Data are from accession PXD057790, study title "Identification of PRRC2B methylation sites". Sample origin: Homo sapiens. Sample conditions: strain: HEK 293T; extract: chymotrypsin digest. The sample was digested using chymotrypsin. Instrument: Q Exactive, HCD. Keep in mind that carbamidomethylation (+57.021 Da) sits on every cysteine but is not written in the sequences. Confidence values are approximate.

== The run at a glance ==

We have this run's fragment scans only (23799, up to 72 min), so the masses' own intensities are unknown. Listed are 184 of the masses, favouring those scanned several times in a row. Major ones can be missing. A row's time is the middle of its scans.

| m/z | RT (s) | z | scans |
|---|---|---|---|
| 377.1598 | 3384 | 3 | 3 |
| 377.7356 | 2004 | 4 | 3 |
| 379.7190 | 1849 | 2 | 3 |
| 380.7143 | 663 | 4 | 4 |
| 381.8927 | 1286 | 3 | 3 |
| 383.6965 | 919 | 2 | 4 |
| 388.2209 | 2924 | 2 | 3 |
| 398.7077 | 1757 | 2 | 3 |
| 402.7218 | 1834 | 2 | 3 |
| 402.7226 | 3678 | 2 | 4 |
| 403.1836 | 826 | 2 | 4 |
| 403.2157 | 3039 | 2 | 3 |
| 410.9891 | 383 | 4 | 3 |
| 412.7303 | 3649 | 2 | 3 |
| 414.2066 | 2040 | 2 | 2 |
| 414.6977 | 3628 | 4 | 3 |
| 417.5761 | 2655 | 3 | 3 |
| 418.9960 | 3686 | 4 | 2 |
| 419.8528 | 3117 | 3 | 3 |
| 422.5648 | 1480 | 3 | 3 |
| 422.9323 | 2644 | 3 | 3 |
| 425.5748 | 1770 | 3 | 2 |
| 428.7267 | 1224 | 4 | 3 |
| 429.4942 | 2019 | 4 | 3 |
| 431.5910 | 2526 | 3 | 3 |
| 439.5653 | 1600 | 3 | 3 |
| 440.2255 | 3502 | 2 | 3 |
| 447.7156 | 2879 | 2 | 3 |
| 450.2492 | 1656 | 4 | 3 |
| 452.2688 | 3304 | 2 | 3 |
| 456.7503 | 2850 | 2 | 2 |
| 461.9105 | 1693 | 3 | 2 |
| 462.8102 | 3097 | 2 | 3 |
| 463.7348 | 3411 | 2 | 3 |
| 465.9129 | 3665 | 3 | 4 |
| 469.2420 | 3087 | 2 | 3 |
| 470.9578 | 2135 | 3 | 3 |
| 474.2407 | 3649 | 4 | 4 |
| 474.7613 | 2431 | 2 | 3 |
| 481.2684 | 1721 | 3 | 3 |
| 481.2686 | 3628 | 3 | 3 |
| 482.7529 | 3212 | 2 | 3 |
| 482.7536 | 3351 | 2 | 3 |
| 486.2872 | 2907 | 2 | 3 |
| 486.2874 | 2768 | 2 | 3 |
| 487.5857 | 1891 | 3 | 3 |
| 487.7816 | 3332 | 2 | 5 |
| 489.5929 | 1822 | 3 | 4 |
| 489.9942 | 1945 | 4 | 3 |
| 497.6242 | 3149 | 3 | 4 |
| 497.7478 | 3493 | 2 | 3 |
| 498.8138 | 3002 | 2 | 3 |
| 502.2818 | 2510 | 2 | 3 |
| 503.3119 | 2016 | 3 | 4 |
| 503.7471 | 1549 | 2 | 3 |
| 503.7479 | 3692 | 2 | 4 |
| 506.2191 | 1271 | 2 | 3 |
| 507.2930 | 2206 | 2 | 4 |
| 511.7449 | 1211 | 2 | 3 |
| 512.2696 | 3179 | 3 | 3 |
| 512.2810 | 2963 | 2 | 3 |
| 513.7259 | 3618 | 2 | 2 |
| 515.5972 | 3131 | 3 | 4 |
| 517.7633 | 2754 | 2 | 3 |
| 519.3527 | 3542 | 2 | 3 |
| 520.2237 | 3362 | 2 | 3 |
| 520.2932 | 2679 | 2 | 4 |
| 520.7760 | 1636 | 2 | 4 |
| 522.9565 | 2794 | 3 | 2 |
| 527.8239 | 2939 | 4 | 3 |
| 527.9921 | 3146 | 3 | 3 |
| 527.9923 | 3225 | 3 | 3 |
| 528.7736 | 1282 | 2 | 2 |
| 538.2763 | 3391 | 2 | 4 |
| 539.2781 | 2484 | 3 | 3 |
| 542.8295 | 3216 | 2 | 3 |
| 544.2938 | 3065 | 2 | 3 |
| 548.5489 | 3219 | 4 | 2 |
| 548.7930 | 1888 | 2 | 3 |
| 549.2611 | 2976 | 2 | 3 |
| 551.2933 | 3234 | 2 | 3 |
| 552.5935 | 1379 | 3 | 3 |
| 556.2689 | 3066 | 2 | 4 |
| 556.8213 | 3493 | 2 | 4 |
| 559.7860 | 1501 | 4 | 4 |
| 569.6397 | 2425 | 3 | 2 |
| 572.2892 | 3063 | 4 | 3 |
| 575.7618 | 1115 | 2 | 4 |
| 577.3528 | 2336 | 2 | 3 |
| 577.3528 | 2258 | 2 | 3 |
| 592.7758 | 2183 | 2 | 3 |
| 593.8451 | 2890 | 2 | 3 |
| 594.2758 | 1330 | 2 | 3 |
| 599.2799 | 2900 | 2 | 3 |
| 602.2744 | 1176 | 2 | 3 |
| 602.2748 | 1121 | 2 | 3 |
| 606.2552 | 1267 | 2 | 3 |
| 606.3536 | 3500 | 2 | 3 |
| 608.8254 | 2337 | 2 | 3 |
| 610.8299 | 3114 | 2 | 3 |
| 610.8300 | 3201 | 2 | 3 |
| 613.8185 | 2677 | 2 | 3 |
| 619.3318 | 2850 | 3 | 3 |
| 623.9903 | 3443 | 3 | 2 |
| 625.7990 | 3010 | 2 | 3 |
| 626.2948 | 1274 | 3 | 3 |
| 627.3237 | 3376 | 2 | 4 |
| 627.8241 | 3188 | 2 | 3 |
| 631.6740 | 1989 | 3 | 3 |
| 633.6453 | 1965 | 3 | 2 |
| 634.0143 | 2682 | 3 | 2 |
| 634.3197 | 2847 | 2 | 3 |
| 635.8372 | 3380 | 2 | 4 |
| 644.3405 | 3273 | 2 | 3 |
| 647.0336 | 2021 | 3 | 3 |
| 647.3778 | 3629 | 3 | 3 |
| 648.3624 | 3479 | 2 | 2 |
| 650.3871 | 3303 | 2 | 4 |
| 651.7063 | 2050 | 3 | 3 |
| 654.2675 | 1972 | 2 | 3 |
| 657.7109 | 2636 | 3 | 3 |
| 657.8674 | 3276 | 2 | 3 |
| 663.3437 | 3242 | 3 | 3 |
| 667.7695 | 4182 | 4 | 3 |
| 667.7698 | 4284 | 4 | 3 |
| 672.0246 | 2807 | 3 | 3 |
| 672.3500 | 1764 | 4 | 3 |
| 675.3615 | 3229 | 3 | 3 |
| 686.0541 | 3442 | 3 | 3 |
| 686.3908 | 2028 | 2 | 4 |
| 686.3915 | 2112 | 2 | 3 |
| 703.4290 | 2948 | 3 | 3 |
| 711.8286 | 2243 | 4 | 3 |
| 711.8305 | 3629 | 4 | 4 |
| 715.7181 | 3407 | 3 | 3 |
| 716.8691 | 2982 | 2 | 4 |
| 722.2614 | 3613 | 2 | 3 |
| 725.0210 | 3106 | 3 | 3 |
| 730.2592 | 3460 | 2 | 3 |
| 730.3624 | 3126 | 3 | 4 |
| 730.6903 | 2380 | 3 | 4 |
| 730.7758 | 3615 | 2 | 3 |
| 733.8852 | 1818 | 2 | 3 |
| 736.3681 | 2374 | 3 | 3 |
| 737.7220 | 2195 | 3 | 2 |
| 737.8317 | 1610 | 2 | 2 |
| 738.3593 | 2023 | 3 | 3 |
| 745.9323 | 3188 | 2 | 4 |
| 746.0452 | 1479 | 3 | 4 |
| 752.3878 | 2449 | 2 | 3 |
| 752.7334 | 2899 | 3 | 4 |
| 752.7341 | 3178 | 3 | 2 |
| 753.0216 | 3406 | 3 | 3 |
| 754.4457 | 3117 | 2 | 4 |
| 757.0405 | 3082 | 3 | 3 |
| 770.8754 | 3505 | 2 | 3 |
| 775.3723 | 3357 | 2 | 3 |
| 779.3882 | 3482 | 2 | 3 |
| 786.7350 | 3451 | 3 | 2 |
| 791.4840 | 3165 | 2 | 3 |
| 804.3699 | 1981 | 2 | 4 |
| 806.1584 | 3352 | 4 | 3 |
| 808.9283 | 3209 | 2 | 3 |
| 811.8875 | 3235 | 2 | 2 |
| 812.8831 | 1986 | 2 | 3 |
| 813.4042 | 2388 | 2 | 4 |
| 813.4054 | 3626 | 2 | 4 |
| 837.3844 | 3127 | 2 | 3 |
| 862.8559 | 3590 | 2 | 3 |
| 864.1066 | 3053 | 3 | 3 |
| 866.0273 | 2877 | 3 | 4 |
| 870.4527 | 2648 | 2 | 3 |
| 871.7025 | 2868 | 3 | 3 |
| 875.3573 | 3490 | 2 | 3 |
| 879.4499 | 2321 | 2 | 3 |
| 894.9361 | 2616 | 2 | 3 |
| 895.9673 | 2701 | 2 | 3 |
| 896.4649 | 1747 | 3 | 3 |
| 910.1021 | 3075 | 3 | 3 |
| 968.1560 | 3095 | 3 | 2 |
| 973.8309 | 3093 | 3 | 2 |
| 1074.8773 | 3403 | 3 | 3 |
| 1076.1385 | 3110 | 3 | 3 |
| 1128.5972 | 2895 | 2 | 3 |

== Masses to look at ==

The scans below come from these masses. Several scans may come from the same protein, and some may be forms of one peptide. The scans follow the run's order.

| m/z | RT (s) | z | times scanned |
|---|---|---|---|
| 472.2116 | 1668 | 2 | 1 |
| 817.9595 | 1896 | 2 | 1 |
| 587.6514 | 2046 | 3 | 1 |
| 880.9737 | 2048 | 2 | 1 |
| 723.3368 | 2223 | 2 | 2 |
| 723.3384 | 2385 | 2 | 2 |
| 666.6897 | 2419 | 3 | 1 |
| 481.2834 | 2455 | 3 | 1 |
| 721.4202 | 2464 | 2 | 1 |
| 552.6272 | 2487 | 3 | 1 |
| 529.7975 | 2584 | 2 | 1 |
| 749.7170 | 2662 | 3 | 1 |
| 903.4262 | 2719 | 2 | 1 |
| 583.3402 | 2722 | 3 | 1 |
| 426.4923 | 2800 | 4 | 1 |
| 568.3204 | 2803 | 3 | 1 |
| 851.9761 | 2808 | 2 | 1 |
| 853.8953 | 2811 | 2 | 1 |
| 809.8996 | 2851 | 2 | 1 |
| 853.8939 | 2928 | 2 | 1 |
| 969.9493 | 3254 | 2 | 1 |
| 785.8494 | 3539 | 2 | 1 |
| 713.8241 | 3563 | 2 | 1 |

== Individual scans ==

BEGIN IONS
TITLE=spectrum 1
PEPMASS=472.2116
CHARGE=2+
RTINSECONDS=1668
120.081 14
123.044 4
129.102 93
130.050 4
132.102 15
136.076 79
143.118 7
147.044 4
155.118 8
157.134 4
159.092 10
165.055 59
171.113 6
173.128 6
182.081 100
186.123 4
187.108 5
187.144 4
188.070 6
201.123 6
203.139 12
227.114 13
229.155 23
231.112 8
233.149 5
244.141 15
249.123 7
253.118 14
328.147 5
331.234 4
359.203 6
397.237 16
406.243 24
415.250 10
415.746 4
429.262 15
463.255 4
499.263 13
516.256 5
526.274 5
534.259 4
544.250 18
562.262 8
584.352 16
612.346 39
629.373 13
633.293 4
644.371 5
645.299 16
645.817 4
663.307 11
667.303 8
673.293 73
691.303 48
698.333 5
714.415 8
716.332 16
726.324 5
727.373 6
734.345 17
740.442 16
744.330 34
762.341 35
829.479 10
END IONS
Peak labels: 182.081 y1 +Y; 253.118 y2 +A; 667.303 y5 +REE; 562.262 b4; 691.303 b5 +E; 762.341 b6 +A; 544.250 b4-H2O; 673.293 b5-H2O; 744.330 b6-H2O; 249.123 a2; 663.307 a5; 734.345 a6; 120.081 Imm-F; 136.076 Imm-Y
Top candidate: EFREEAY
Conf.: 0.99
From: Heterogeneous nuclear ribonucleoprotein U-like protein 2 (HNRNPUL2, Q1KMD3)

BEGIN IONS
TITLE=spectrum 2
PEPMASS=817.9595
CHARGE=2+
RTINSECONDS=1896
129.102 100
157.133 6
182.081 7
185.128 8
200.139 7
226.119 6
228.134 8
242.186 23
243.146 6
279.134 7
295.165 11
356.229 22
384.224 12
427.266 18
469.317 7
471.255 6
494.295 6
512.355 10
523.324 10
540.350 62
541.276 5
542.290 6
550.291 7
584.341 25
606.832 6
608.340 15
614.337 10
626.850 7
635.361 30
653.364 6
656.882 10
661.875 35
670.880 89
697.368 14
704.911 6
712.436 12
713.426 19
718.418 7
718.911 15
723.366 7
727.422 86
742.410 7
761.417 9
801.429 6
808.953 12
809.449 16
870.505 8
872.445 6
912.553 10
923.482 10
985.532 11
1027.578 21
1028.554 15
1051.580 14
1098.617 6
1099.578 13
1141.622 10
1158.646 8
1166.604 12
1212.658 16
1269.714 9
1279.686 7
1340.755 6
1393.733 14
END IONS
Peak labels: 182.081 y1 +Y; 295.165 y2 +L; 494.295 y4 +KA; 608.340 y5 +N; 723.366 y6 +D; 923.482 y8 +SI; 1051.580 y9 +K; 1166.604 y10 +D; 1279.686 y11 +L; 1393.733 y12 +N; 697.368 y12 2+; 761.417 y13 2+ +K; 242.186 b2 +IK; 356.229 b3 +N; 469.317 b4 +L; 584.341 b5 +D; 712.436 b6 +K; 912.553 b8 +SI; 1027.578 b9 +D; 1141.622 b10 +N; 1269.714 b11 +K; 635.361 b11 2+; 1340.755 b12 +A; 670.880 b12 2+; 727.422 b13 2+ +L; 626.850 b11-NH3 2+; 661.875 b12-H2O 2+; 718.418 b13-H2O 2+; 718.911 b13-NH3 2+; 808.953 prec-H2O 2+; 809.449 prec-NH3 2+; 157.133 int(AL-CO); 185.128 int(AL); 200.139 int(KA); 228.134 int(NL); 243.146 int(KN); 427.266 int(NKAL); 471.255 int(KNLD)
Top candidate: IKNLDKSIDNKALY
Conf.: 0.99
From: Polyadenylate-binding protein 1 (PABPC1, P11940) (or a close relative)

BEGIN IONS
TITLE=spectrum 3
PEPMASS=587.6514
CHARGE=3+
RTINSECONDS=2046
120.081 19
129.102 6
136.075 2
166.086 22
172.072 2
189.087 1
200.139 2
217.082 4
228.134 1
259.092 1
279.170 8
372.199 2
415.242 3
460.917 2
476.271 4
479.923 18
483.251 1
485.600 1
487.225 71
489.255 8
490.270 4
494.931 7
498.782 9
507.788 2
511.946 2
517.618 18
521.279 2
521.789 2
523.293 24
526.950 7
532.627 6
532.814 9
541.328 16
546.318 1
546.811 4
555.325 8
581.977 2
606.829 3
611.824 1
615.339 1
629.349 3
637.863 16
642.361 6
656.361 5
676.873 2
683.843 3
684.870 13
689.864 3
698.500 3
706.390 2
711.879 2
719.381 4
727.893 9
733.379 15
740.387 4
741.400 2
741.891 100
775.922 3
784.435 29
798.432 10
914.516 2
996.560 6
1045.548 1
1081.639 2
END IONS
Peak labels: 166.086 y1 +F; 279.170 y2 +I; 637.863 y12 2+; 372.199 b3 +SQR; 487.225 b4 +D; 606.829 b11 2+; 656.361 b12 2+ +V; 684.870 b13 2+ +G; 741.891 b14 2+ +N; 798.432 b15 2+ +I; 629.349 y12-NH3 2+; 733.379 b14-NH3 2+; 581.977 prec-NH3 3+; 172.072 int(GN); 200.139 int(NI-CO); 228.134 int(NI); 120.081 Imm-F
Top candidate: SQRDPSLRKSGVGNIF
Conf.: 0.90
From: Polyadenylate-binding protein 1 (PABPC1, P11940) (or a close relative)

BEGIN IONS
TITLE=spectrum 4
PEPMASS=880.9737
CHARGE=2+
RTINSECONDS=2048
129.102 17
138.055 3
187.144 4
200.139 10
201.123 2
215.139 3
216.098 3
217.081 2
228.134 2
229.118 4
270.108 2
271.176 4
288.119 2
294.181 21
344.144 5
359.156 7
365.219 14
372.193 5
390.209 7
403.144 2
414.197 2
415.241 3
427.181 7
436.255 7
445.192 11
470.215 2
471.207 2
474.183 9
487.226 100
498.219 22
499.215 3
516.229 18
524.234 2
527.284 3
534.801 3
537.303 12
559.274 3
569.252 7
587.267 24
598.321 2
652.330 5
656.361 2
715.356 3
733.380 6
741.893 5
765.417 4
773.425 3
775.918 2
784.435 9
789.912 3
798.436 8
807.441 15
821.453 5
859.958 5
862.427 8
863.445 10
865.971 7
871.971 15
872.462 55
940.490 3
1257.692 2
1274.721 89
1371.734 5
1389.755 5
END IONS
Same neutral mass as scan 3, in a different charge state and at about the same time. Recurring here: that scan's b4, b12 2+, b14 2+ and b15 2+.
Peak labels: 821.453 y8; 1274.721 y12; 1389.755 y13 +D; 773.425 y14 2+ +R; 216.098 b2 +SQ; 487.226 b4 +RD; 940.490 b8; 534.801 b9 2+ +K; 656.361 b12 2+ +SGV; 741.893 b14 2+ +GN; 798.436 b15 2+ +I; 537.303 y10-NH3 2+; 1257.692 y12-NH3; 1371.734 y13-H2O; 598.321 b11-NH3 2+; 733.380 b14-NH3 2+; 789.912 b15-NH3 2+; 871.971 prec-H2O 2+; 872.462 prec-NH3 2+; 200.139 int(NI-CO); 201.123 int(SL); 228.134 int(NI)
Top candidate: SQRDPSLRKSGVGNIF
Conf.: 0.99
From: Polyadenylate-binding protein 1 (PABPC1, P11940) (or a close relative)

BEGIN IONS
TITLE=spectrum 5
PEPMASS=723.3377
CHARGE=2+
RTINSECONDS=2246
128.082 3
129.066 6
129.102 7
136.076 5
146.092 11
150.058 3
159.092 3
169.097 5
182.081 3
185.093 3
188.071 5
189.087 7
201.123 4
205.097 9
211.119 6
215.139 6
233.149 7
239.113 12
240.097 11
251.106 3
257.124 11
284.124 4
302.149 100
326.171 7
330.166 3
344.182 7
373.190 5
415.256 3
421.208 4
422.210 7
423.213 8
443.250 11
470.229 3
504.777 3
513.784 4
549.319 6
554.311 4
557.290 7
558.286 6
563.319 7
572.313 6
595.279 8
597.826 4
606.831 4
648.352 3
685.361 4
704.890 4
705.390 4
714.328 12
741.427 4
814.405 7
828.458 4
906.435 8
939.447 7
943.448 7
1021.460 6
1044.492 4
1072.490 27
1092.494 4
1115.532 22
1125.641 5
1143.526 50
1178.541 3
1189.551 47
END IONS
Peak labels: 150.058 y1 +M; 251.106 y2 +T; 906.435 y8; 1021.460 y9 +D; 1092.494 y10 +A; 1189.551 y11 +P; 595.279 y11 2+; 257.124 b2 +QQ; 239.113 b2-H2O; 240.097 b2-NH3; 1178.541 b11-NH3; 714.328 prec-H2O 2+; 284.124 int(PAD); 330.166 int(LDT)
Top candidate: QQPADAERALDTM
Conf.: 0.99
From: Polyadenylate-binding protein 1 (PABPC1, P11940) (or a close relative)

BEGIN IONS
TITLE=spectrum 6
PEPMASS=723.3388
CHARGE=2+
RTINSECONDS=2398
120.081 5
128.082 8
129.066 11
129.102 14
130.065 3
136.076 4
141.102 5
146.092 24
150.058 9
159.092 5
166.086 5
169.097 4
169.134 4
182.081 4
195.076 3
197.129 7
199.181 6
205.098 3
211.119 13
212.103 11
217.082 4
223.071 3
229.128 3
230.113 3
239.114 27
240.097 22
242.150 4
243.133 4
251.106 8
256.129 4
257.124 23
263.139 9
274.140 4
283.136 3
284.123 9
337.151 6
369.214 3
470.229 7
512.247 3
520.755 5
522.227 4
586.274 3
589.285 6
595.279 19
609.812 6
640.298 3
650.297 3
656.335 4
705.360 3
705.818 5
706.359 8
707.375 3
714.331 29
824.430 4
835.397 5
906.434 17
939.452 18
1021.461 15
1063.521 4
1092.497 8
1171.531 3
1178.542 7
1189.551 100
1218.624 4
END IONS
The same precursor as scan 5, but 3 min later. Recurring here: scan 5's b2, y1, y2, y8, y9, y10, y11 and y11 2+.
Peak labels: 150.058 y1 +M; 251.106 y2 +T; 706.359 y6; 835.397 y7 +E; 906.434 y8 +A; 1021.461 y9 +D; 1092.497 y10 +A; 1189.551 y11 +P; 595.279 y11 2+; 257.124 b2 +QQ; 1171.531 y11-H2O; 586.274 y11-H2O 2+; 650.297 y12-H2O 2+; 239.114 b2-H2O; 240.097 b2-NH3; 337.151 b3-NH3; 522.227 b5-H2O; 1063.521 b10-NH3; 1178.542 b11-NH3; 589.285 b11-H2O 2+; 640.298 b12-NH3 2+; 229.128 a2; 714.331 prec-H2O 2+; 141.102 int(PA-CO); 169.097 int(PA); 217.082 int(DT); 284.123 int(PAD)
Top candidate: QQPADAERALDTM
Conf.: 0.99
From: Polyadenylate-binding protein 1 (PABPC1, P11940) (or a close relative)

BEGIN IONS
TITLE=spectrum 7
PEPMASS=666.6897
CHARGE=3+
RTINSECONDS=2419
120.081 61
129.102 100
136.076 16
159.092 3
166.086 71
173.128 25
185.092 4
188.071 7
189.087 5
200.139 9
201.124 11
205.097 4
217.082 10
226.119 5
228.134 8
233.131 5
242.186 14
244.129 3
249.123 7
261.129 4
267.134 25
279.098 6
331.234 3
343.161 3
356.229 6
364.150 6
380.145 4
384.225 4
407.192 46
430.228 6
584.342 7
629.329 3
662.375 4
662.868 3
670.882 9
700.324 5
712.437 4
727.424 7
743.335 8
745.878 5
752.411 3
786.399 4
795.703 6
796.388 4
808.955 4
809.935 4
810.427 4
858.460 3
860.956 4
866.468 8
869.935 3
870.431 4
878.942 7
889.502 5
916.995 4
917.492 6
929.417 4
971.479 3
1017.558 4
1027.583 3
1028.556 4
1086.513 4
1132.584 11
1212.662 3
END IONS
Compared with scan 2, the neutral mass is about 363.14 Da heavier. The peaks in common include scan 2's b2, b3, b5, b6, b9, b12 2+ and b13 2+. Moved by the same mass, divided by the ion's charge: scan 2's y5 to 971.479 (y8 here), y6 to 1086.513 (y9 here), y12 2+ to 878.942 (y15 2+ here).
Peak labels: 166.086 y1 +F; 267.134 y2 +T; 971.479 y8; 1086.513 y9 +D; 878.942 y15 2+; 242.186 b2 +IK; 356.229 b3 +N; 584.342 b5 +LD; 712.437 b6 +K; 1027.583 b9 +SID; 670.882 b12 2+ +NKA; 727.424 b13 2+ +L; 808.955 b14 2+ +Y; 866.468 b15 2+ +D; 916.995 b16 2+ +T; 249.123 y2-H2O; 364.150 y3-H2O; 869.935 y15-H2O 2+; 870.431 y15-NH3 2+; 173.128 int(SI-CO); 189.087 int(DT-CO); 200.139 int(KA); 201.124 int(SI); 217.082 int(DT); 228.134 int(NL); 244.129 int(DK); 279.098 int(YD); 343.161 int(NLD); 380.145 int(YDT); 120.081 Imm-F; 136.076 Imm-Y; 917.492 b16 2+ isotope
Top candidate: IKNLDKSIDNKALYDTF
Conf.: 0.98
From: Polyadenylate-binding protein 1 (PABPC1, P11940) (or a close relative)

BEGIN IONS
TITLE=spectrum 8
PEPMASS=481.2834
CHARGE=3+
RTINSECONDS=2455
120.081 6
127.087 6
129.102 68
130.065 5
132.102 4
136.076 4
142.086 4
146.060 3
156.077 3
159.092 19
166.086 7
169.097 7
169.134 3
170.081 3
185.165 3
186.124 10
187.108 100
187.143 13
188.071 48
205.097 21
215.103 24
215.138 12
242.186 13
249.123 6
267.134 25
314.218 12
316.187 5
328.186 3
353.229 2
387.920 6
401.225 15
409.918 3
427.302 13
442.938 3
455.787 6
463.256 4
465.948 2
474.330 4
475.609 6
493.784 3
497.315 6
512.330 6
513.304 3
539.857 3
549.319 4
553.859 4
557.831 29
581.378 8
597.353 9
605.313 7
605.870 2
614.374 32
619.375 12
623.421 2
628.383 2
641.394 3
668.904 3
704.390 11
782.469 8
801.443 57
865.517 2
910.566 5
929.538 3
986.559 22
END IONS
Peak labels: 205.097 y1 +W; 704.390 y5; 801.443 y6 +P; 401.225 y6 2+; 929.538 y7 +K; 986.559 y8 +G; 493.784 y8 2+; 557.831 y9 2+ +K; 614.374 y10 2+ +I; 409.918 y10 3+; 442.938 y11 3+ +V; 215.103 b2 +DV; 328.186 b3 +I; 513.304 b5 +KG; 641.394 b6 +K; 497.315 b9 2+ +PVR; 553.859 b10 2+ +I; 619.375 b11 2+ +M; 549.319 y9-NH3 2+; 187.108 a2; 475.609 prec-NH3 3+; 186.124 int(KG); 242.186 int(IK); 314.218 int(KGK); 353.229 int(PVR); 427.302 int(IKGK); 597.353 int(PVRIM); 159.092 Imm-W
Top candidate: DVIKGKPVRIMW
Conf.: 0.99
From: Polyadenylate-binding protein 1 (PABPC1, P11940) (or a close relative)

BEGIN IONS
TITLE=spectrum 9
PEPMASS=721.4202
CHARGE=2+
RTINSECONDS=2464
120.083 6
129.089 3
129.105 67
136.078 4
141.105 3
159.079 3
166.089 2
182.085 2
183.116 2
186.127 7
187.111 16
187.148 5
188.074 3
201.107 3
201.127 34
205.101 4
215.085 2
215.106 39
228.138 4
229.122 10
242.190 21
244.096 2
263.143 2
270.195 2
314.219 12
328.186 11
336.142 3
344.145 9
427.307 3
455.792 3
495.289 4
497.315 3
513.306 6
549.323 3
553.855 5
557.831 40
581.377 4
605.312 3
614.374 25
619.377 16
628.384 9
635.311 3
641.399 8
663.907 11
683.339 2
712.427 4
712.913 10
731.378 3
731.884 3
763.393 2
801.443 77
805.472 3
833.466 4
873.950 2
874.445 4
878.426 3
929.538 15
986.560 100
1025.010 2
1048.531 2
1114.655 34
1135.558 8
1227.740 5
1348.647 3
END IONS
The same neutral mass as scan 8, at another charge and at about the same time. Recurring here: scan 8's b9 2+, b10 2+, b11 2+, y6, y7, y8, y9 2+ and y10 2+.
Peak labels: 801.443 y6; 929.538 y7 +K; 986.560 y8 +G; 1114.655 y9 +K; 557.831 y9 2+; 1227.740 y10 +I; 614.374 y10 2+; 663.907 y11 2+ +V; 328.186 b3 +DVI; 513.306 b5 +KG; 641.399 b6 +K; 497.315 b9 2+ +PVR; 553.855 b10 2+ +I; 619.377 b11 2+ +M; 549.323 y9-NH3 2+; 495.289 b5-H2O; 712.913 prec-NH3 2+; 314.219 int(KGK)
Top candidate: DVIKGKPVRIMW
Conf.: 0.99
From: Polyadenylate-binding protein 1 (PABPC1, P11940) (or a close relative)

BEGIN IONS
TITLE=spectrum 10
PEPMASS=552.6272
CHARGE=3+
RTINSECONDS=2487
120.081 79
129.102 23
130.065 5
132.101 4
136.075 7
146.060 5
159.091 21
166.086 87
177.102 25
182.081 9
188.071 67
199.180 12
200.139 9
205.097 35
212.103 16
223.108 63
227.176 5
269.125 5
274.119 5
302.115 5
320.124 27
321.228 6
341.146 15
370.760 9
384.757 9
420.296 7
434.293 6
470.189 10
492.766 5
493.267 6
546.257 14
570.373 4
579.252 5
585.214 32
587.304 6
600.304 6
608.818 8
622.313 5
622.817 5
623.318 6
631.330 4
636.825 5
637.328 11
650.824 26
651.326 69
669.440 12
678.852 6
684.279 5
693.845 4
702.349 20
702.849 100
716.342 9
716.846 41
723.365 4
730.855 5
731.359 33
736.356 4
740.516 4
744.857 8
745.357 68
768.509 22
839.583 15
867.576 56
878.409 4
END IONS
Peak labels: 205.097 y1 +W; 320.124 y2 +D; 570.373 b5; 669.440 b6 +V; 768.509 b7 +V; 384.757 b7 2+; 867.576 b8 +V; 434.293 b8 2+; 302.115 y2-H2O; 740.516 a7; 839.583 a8; 159.091 Imm-W
Top candidate: SRKVVVVVPNEEDW
Conf.: 0.90
From: Heterogeneous nuclear ribonucleoprotein U-like protein 2 (HNRNPUL2, Q1KMD3)

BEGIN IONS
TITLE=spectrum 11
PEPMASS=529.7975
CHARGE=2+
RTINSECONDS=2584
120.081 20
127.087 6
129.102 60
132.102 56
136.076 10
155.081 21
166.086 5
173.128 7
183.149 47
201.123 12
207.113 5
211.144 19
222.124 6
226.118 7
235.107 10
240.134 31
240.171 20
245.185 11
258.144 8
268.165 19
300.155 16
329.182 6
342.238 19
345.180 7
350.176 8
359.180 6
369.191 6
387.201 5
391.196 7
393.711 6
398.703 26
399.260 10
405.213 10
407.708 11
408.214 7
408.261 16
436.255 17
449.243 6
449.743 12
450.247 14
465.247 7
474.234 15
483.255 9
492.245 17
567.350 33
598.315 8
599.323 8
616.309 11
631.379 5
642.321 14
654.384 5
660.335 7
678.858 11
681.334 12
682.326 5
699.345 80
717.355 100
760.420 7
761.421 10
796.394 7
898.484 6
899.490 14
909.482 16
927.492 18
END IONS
Peak labels: 132.102 y1 +L; 245.185 y2 +I; 342.238 y3 +P; 399.260 y4 +G; 567.350 y6 +PA; 654.384 y7 +S; 258.144 b2 +EK; 405.213 b3 +F; 492.245 b4 +S; 660.335 b6 +PA; 717.355 b7 +G; 359.180 b7 2+; 407.708 b8 2+ +P; 927.492 b9 +I; 240.134 b2-H2O; 387.201 b3-H2O; 474.234 b4-H2O; 642.321 b6-H2O; 699.345 b7-H2O; 350.176 b7-H2O 2+; 796.394 b8-H2O; 398.703 b8-H2O 2+; 909.482 b9-H2O; 127.087 int(GP-CO); 155.081 int(GP); 183.149 int(PI-CO); 207.113 int(FS-CO); 211.144 int(PI); 226.118 int(PAG); 235.107 int(FS); 268.165 int(GPI); 436.255 int(PAGPI); 120.081 Imm-F
Top candidate: EKFSPAGPIL
Conf.: 0.99
From: Polyadenylate-binding protein 1 (PABPC1, P11940) (or a close relative)

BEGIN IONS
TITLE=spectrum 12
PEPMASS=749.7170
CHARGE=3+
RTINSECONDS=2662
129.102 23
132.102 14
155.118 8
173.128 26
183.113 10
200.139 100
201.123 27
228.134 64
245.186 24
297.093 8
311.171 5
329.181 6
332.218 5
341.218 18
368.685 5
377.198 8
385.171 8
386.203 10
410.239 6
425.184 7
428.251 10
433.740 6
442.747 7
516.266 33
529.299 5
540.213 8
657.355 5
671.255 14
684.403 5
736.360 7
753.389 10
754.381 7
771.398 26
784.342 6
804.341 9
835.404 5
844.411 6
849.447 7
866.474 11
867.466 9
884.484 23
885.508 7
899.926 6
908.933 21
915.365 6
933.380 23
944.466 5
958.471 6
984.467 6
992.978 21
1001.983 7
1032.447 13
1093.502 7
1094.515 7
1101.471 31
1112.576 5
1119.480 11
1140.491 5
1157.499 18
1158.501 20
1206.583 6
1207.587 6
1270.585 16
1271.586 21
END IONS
Peak labels: 132.102 y1 +L; 245.186 y2 +L; 332.218 y3 +S; 329.181 b3 +EAK; 428.251 b4 +V; 529.299 b5 +T; 657.355 b6 +Q; 771.398 b7 +N; 386.203 b7 2+; 884.484 b8 +L; 442.747 b8 2+; 1112.576 b10 +PM; 844.411 b15 2+; 908.933 b16 2+ +E; 958.471 b17 2+ +V; 1001.983 b18 2+ +S; 311.171 b3-H2O; 410.239 b4-H2O; 753.389 b7-H2O; 754.381 b7-NH3; 377.198 b7-H2O 2+; 866.474 b8-H2O; 433.740 b8-H2O 2+; 835.404 b15-H2O 2+; 899.926 b16-H2O 2+; 992.978 b18-H2O 2+
Top candidate: EAKVTQNLPMKEGCTEVSLL
Conf.: 0.99
From: Heterogeneous nuclear ribonucleoprotein U-like protein 2 (HNRNPUL2, Q1KMD3)

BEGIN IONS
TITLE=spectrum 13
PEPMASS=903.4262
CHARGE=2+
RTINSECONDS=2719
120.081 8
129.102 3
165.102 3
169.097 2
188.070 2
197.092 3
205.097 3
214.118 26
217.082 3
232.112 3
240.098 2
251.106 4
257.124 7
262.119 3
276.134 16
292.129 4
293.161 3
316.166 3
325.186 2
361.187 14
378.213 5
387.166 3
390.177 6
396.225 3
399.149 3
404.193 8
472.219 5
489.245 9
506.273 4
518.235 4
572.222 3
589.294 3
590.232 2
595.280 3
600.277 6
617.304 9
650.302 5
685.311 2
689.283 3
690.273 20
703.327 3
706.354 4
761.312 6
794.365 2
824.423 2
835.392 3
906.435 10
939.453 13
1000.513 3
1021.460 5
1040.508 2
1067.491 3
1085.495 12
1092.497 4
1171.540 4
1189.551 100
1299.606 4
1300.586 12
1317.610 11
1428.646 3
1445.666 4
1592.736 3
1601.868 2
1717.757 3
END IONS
Against scan 6, this peptide measures about 360.17 Da heavier. Shared peaks include scan 6's y2, y6, y7, y8, y9, y10, y11 and y11 2+. Shifted by that mass: that scan's b2 to 617.304 (b5 here).
Peak labels: 251.106 y2 +TM; 706.354 y6; 835.392 y7 +E; 906.435 y8 +A; 1021.460 y9 +D; 1092.497 y10 +A; 1189.551 y11 +P; 595.280 y11 2+; 1317.610 y12 +Q; 1445.666 y13 +Q; 1592.736 y14 +F; 214.118 b2 +VN; 361.187 b3 +F; 489.245 b4 +Q; 617.304 b5 +Q; 1171.540 y11-H2O; 1299.606 y12-H2O; 1300.586 y12-NH3; 650.302 y12-H2O 2+; 1428.646 y13-NH3; 197.092 b2-NH3; 472.219 b4-NH3; 600.277 b5-NH3; 169.097 int(PA); 217.082 int(DT); 257.124 int(QQ); 262.119 int(NF); 276.134 int(FQ); 390.177 int(NFQ); 404.193 int(FQQ); 518.235 int(NFQQ); 120.081 Imm-F
Top candidate: VNFQQPADAERALDTM
Conf.: 0.99
From: Polyadenylate-binding protein 1 (PABPC1, P11940) (or a close relative)

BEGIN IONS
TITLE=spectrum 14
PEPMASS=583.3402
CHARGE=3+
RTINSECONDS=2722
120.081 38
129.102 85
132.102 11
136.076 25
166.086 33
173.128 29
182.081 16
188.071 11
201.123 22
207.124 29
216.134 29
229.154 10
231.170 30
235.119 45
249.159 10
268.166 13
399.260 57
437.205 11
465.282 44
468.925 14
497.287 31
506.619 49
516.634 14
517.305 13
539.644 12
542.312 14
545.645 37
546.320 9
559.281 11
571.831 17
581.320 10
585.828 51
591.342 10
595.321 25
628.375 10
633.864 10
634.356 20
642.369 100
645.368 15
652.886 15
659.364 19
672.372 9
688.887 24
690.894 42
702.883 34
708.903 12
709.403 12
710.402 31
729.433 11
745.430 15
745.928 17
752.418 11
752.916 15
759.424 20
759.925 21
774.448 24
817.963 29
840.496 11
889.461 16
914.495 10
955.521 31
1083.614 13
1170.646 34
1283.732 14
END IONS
Peak labels: 132.102 y1 +L; 231.170 y2 +V; 465.282 y4 +PH; 652.886 y12 2+; 710.402 y13 2+ +D; 774.448 y14 2+ +K; 516.634 y14 3+; 817.963 y15 2+ +S; 545.645 y15 3+; 201.123 b2 +IS; 1170.646 b11; 585.828 b11 2+; 1283.732 b12 +L; 642.369 b12 2+; 690.894 b13 2+ +P; 759.424 b14 2+ +H; 173.128 a2; 759.925 b14 2+ isotope
Top candidate: ISKDSLADRALLPHVL
Conf.: 0.99
From: Heterogeneous nuclear ribonucleoprotein U-like protein 2 (HNRNPUL2, Q1KMD3)

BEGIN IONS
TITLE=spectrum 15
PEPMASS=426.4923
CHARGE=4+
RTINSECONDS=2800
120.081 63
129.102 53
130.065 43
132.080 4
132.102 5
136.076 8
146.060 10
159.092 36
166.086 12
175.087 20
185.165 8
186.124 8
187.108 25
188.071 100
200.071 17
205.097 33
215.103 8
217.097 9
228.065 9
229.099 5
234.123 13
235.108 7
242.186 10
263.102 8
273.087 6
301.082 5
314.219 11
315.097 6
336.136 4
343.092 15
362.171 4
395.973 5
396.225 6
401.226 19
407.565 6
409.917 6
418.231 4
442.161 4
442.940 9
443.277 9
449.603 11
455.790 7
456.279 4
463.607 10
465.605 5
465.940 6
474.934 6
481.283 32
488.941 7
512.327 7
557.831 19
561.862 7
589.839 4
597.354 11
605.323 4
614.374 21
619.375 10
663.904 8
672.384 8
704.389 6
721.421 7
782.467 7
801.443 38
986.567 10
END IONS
Relative to scan 8, this peptide measures about 261.11 Da heavier. Shared peaks include that scan's y5, y6, y6 2+, y8, y9 2+, y10 2+, y10 3+ and y11 3+.
Peak labels: 205.097 y1 +W; 336.136 y2 +M; 605.323 y4 +RI; 704.389 y5 +V; 801.443 y6 +P; 401.226 y6 2+; 986.567 y8 +GK; 557.831 y9 2+ +K; 614.374 y10 2+ +I; 409.917 y10 3+; 663.904 y11 2+ +V; 442.940 y11 3+; 721.421 y12 2+ +D; 481.283 y12 3+; 234.123 a2; 314.219 int(KGK); 362.171 int(FDV); 456.279 int(DVIK); 597.354 int(PVRIM); 120.081 Imm-F; 159.092 Imm-W; 443.277 y11 3+ isotope
Top candidate: NFDVIKGKPVRIMW
Conf.: 0.99
From: Polyadenylate-binding protein 1 (PABPC1, P11940) (or a close relative)

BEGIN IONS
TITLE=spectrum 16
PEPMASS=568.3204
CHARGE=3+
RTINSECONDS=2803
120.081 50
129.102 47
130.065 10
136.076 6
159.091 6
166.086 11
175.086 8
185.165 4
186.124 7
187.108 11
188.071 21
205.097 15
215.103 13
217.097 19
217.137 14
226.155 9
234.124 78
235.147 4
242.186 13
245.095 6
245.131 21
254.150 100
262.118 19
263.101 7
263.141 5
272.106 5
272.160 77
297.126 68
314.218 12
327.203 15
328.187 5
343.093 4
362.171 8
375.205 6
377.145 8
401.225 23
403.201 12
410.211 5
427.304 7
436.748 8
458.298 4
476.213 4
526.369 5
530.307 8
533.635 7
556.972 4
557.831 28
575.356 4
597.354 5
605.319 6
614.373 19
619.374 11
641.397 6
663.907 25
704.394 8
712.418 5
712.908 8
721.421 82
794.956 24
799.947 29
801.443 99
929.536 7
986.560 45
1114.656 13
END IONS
The same neutral mass as scan 15, at another charge and at about the same time. The peaks in common include scan 15's y5, y6, y6 2+, y8, y9 2+, y10 2+, y11 2+ and y12 2+.
Peak labels: 205.097 y1 +W; 605.319 y4 +RIM; 704.394 y5 +V; 801.443 y6 +P; 401.225 y6 2+; 929.536 y7 +K; 986.560 y8 +G; 1114.656 y9 +K; 557.831 y9 2+; 614.373 y10 2+ +I; 663.907 y11 2+ +V; 721.421 y12 2+ +D; 794.956 y13 2+ +F; 530.307 y13 3+; 262.118 b2 +NF; 377.145 b3 +D; 476.213 b4 +V; 712.418 y12-H2O 2+; 712.908 y12-NH3 2+; 245.095 b2-NH3; 234.124 a2; 186.124 int(KG); 187.108 int(DV-CO); 215.103 int(DV); 217.137 int(IM-CO); 226.155 int(KP); 242.186 int(IK); 245.131 int(IM); 263.101 int(FD); 314.218 int(KGK); 328.187 int(DVI); 362.171 int(FDV); 427.304 int(IKGK); 597.354 int(PVRIM); 120.081 Imm-F; 159.091 Imm-W
Top candidate: NFDVIKGKPVRIMW
Conf.: 0.99
From: Polyadenylate-binding protein 1 (PABPC1, P11940) (or a close relative)

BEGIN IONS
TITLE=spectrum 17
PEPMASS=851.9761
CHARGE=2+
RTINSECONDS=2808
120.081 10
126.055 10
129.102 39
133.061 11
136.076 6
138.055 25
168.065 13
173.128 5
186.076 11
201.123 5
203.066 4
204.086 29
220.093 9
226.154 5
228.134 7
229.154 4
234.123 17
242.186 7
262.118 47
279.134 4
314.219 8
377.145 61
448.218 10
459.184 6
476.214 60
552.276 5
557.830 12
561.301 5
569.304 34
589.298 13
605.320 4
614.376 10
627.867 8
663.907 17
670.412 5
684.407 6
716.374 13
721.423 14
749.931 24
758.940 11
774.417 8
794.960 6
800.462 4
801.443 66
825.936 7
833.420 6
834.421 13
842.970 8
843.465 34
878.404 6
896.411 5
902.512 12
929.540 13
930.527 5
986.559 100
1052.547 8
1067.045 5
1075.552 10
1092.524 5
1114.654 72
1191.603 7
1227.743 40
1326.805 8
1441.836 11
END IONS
The same neutral mass as scan 16, at another charge and at about the same time. The peaks in common include that scan's y7, y8, y9, y9 2+, y10 2+, y11 2+, y12 2+ and y13 2+.
Peak labels: 605.320 y4; 801.443 y6 +PV; 929.540 y7 +K; 986.559 y8 +G; 1114.654 y9 +K; 557.830 y9 2+; 1227.743 y10 +I; 614.376 y10 2+; 1326.805 y11 +V; 663.907 y11 2+; 1441.836 y12 +D; 721.423 y12 2+; 794.960 y13 2+ +F; 262.118 b2 +NF; 377.145 b3 +D; 476.214 b4 +V; 589.298 b5 +I; 774.417 b7 +KG; 902.512 b8 +K; 627.867 b11 2+ +PVR; 684.407 b12 2+ +I; 749.931 b13 2+ +M; 459.184 b4-NH3; 234.123 a2; 448.218 a4; 561.301 a5; 842.970 prec-H2O 2+; 843.465 prec-NH3 2+; 226.154 int(KP); 242.186 int(IK); 314.219 int(KGK); 120.081 Imm-F
Top candidate: NFDVIKGKPVRIMW
Conf.: 0.99
From: Polyadenylate-binding protein 1 (PABPC1, P11940) (or a close relative)

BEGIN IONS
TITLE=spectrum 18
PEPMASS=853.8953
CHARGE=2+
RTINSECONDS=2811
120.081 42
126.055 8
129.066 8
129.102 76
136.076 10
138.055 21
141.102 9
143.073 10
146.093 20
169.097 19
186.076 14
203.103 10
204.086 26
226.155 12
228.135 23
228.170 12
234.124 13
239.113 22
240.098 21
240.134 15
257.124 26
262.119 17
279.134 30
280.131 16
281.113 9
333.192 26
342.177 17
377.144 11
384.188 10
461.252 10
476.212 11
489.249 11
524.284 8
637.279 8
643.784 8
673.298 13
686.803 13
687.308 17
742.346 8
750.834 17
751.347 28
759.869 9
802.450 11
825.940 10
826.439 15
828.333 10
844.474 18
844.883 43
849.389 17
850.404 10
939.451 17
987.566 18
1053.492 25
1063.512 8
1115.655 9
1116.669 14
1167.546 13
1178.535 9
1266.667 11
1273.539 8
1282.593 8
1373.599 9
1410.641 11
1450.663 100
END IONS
Relative to scan 6, the neutral mass is about 261.11 Da heavier. Recurring here: scan 6's b2. Shifted by that mass: scan 6's y8 to 1167.546 (y10 here), y11 to 1450.663 (y13 here).
Peak labels: 280.131 y2 +NF; 1167.546 y10; 1450.663 y13 +PAD; 257.124 b2 +QQ; 262.119 y2-H2O; 239.113 b2-H2O; 240.098 b2-NH3; 1063.512 b10-NH3; 1178.535 b11-NH3; 1410.641 b13-NH3; 844.883 prec-H2O 2+; 120.081 Imm-F
Top candidate: QQPADAERALDTMNF
Conf.: 0.90
From: Polyadenylate-binding protein 1 (PABPC1, P11940) (or a close relative)

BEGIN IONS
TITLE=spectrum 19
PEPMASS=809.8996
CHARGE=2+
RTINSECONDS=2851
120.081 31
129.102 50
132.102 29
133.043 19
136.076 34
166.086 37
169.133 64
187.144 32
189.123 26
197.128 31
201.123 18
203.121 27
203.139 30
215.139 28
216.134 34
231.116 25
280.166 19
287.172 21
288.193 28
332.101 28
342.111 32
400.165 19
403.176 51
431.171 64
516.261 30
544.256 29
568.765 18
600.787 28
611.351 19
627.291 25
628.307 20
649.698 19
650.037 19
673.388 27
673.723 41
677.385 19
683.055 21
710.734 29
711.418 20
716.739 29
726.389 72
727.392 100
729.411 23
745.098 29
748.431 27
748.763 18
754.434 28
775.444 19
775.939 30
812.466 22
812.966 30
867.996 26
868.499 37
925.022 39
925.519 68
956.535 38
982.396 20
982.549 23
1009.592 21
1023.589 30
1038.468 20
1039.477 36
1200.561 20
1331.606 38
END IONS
Peak labels: 132.102 y1 +L; 189.123 y2 +G; 288.193 y3 +V; 216.134 b2 +SK; 287.172 b3 +A; 1200.561 b12; 600.787 b12 2+; 1331.606 b13 +M
Top candidate: SKAPGMNSLEQGMVGL
Conf.: 0.90
From: YTH domain-containing family protein 1 (YTHDF1, Q9BYJ9)

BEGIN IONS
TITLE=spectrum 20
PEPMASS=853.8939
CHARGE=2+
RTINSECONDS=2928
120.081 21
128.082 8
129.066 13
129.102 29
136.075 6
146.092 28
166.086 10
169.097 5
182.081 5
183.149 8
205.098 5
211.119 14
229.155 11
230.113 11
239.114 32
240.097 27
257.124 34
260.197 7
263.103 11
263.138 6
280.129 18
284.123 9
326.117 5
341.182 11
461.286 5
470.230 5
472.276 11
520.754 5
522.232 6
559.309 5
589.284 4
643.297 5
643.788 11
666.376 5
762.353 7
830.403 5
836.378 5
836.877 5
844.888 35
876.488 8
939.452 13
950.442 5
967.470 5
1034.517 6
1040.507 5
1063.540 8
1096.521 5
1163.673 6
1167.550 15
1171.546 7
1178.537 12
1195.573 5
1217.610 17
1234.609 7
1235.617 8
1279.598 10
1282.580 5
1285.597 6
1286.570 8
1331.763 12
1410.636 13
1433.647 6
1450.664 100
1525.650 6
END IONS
The same precursor as scan 18, but 2 min later. Shared peaks include that scan's b2, y2, y10 and y13.
Peak labels: 166.086 y1 +F; 280.129 y2 +N; 1096.521 y9; 1167.550 y10 +A; 1282.580 y11 +D; 1450.664 y13 +PA; 257.124 b2 +QQ; 967.470 b9; 1195.573 b11 +LD; 263.103 y2-NH3; 1433.647 y13-NH3; 239.114 b2-H2O; 240.097 b2-NH3; 522.232 b5-H2O; 950.442 b9-NH3; 1178.537 b11-NH3; 589.284 b11-H2O 2+; 1279.598 b12-NH3; 1410.636 b13-NH3; 762.353 b14-H2O 2+; 844.888 prec-H2O 2+; 169.097 int(PA); 284.123 int(PAD); 120.081 Imm-F
Top candidate: QQPADAERALDTMNF
Conf.: 0.99
From: Polyadenylate-binding protein 1 (PABPC1, P11940) (or a close relative)

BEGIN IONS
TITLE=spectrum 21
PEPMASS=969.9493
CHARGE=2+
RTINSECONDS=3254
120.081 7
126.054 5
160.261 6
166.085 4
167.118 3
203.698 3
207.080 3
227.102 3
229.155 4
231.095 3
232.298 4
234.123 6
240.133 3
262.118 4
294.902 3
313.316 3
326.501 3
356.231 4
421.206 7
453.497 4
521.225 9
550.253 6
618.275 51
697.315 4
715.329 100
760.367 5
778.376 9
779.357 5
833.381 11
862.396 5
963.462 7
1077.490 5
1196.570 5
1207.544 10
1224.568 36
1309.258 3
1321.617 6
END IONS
Peak labels: 166.085 y1 +F; 521.225 y4 +PEE; 618.275 y5 +P; 715.329 y6 +P; 862.396 y7 +F; 262.118 b2 +NF; 833.381 b7; 1077.490 b9 +PF; 1224.568 b10 +F; 1321.617 b11 +P; 697.315 y6-H2O; 1207.544 b10-NH3; 234.123 a2; 1196.570 a10; 227.102 int(EP); 421.206 int(PPPE); 550.253 int(PPPEE); 120.081 Imm-F
Top candidate: NFGQKEEPFFPPPEEF
Conf.: 0.90
From: Heterogeneous nuclear ribonucleoprotein U-like protein 2 (HNRNPUL2, Q1KMD3)

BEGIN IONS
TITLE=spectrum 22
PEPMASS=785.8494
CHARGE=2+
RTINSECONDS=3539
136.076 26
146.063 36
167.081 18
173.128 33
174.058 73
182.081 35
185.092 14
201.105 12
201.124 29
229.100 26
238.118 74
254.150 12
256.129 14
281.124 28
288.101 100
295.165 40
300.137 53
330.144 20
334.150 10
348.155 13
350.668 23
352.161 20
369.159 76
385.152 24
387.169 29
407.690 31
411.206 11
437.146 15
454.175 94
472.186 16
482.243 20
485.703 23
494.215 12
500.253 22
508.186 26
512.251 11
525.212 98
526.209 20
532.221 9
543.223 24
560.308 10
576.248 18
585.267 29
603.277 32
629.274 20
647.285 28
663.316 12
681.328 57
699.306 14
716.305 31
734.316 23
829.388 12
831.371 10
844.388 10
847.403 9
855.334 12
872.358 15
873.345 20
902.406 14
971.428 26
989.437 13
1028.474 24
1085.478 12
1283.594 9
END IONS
Peak labels: 182.081 y1 +Y; 295.165 y2 +L; 681.328 y6; 844.388 y7 +Y; 1028.474 y9 +PS; 1283.594 y12 +PSA; 174.058 b1 +(+42.01)-M; 288.101 b2 +N; 385.152 b3 +P; 472.186 b4 +S; 543.223 b5 +A; 663.316 y6-H2O; 454.175 b4-H2O; 525.212 b5-H2O; 872.358 b8-H2O; 873.345 b8-NH3; 146.063 a1; 167.081 int(PS-H2O); 173.128 int(SL-CO); 185.092 int(PS); 201.105 int(PM-CO); 201.124 int(SL); 229.100 int(PM); 238.118 int(PSA-H2O); 256.129 int(PSA); 300.137 int(PMA); 330.144 int(PSY-H2O); 348.155 int(PSY); 387.169 int(PMAS); 500.253 int(PMASL); 576.248 int(PSYPM); 603.277 int(PSAPSY); 647.285 int(PSYPMA); 136.076 Imm-Y
Top candidate: (+42.01)-MNPSAPSYPMASLY
Conf.: 0.99
From: Polyadenylate-binding protein 1 (PABPC1, P11940)

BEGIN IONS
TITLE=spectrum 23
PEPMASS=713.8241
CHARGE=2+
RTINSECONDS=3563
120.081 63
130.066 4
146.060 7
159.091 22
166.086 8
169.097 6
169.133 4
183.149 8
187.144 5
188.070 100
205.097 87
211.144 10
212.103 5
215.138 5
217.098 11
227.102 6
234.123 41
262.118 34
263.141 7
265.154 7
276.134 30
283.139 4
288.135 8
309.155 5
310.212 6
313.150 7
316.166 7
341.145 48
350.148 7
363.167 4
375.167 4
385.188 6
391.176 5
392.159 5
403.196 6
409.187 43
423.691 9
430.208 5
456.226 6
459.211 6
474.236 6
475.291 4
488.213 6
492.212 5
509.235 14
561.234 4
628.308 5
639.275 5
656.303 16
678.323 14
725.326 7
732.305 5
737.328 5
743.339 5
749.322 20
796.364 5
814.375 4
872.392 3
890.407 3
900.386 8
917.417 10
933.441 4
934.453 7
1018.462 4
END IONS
Peak labels: 205.097 y1 +W; 276.134 y2 +A; 363.167 y3 +S; 678.323 y6 +PAF; 1018.462 y9 +PEN; 262.118 b2 +NF; 409.187 b3 +F; 749.322 b6 +PEN; 917.417 b8 +PA; 391.176 b3-H2O; 392.159 b3-NH3; 732.305 b6-NH3; 900.386 b8-NH3; 234.123 a2; 169.097 int(PA); 212.103 int(NP); 227.102 int(PE); 283.139 int(NPA); 316.166 int(PAF); 341.145 int(PEN); 403.196 int(PAFS); 430.208 int(NPAF); 474.236 int(PAFSA); 488.213 int(FPEN); 509.235 int(PENPA); 656.303 int(PENPAF); 120.081 Imm-F; 159.091 Imm-W
Top candidate: NFFPENPAFSAW
Conf.: 0.99
From: YTH domain-containing family protein 1 (YTHDF1, Q9BYJ9)

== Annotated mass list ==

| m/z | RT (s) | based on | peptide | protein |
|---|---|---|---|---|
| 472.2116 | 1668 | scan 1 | EFREEAY | HNRNPUL2 |
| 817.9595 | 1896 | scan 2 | IKNLDKSIDNKALY | PABPC1 (or a close relative) |
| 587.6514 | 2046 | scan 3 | SQRDPSLRKSGVGNIF | PABPC1 (or a close relative) |
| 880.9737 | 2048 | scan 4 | SQRDPSLRKSGVGNIF | PABPC1 (or a close relative) |
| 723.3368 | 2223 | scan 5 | QQPADAERALDTM | PABPC1 (or a close relative) |
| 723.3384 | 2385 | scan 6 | QQPADAERALDTM | PABPC1 (or a close relative) |
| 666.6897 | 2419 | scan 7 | IKNLDKSIDNKALYDTF | PABPC1 (or a close relative) |
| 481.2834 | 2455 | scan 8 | DVIKGKPVRIMW | PABPC1 (or a close relative) |
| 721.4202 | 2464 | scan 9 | DVIKGKPVRIMW | PABPC1 (or a close relative) |
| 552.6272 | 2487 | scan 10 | SRKVVVVVPNEEDW | HNRNPUL2 |
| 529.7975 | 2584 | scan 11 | EKFSPAGPIL | PABPC1 (or a close relative) |
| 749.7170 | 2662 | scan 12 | EAKVTQNLPMKEGCTEVSLL | HNRNPUL2 |
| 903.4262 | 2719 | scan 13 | VNFQQPADAERALDTM | PABPC1 (or a close relative) |
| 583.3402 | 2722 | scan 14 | ISKDSLADRALLPHVL | HNRNPUL2 |
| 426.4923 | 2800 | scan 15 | NFDVIKGKPVRIMW | PABPC1 (or a close relative) |
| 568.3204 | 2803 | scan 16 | NFDVIKGKPVRIMW | PABPC1 (or a close relative) |
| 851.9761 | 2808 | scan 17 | NFDVIKGKPVRIMW | PABPC1 (or a close relative) |
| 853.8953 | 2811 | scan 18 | QQPADAERALDTMNF | PABPC1 (or a close relative) |
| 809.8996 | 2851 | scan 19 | SKAPGMNSLEQGMVGL | YTHDF1 |
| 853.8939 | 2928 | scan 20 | QQPADAERALDTMNF | PABPC1 (or a close relative) |
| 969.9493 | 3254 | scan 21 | NFGQKEEPFFPPPEEF | HNRNPUL2 |
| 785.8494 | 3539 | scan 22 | (+42.01)-MNPSAPSYPMASLY | PABPC1 |
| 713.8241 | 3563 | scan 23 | NFFPENPAFSAW | YTHDF1 |

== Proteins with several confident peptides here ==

- Scans 1, 10, 12, 14 and 21: 5 peptides of Heterogeneous nuclear ribonucleoprotein U-like protein 2 (HNRNPUL2, Q1KMD3). These scans cover residues 216-222, 295-314, 389-404, 413-428 and 556-569 of its 747 residues.
- Scans 2, 3, 4, 5, 6, 7, 8, 9, 11, 13, 15, 16, 17, 18, 20 and 22: 10 peptides of Polyadenylate-binding protein 1 (PABPC1, P11940). These scans cover residues 1-14, 29-38 and 57-119 of its 636 residues. 9 of the peptides could also come from a close relative.
- Scans 19 and 23: 2 peptides of YTH domain-containing family protein 1 (YTHDF1, Q9BYJ9). These scans cover residues 121-132 and 175-190 of its 559 residues.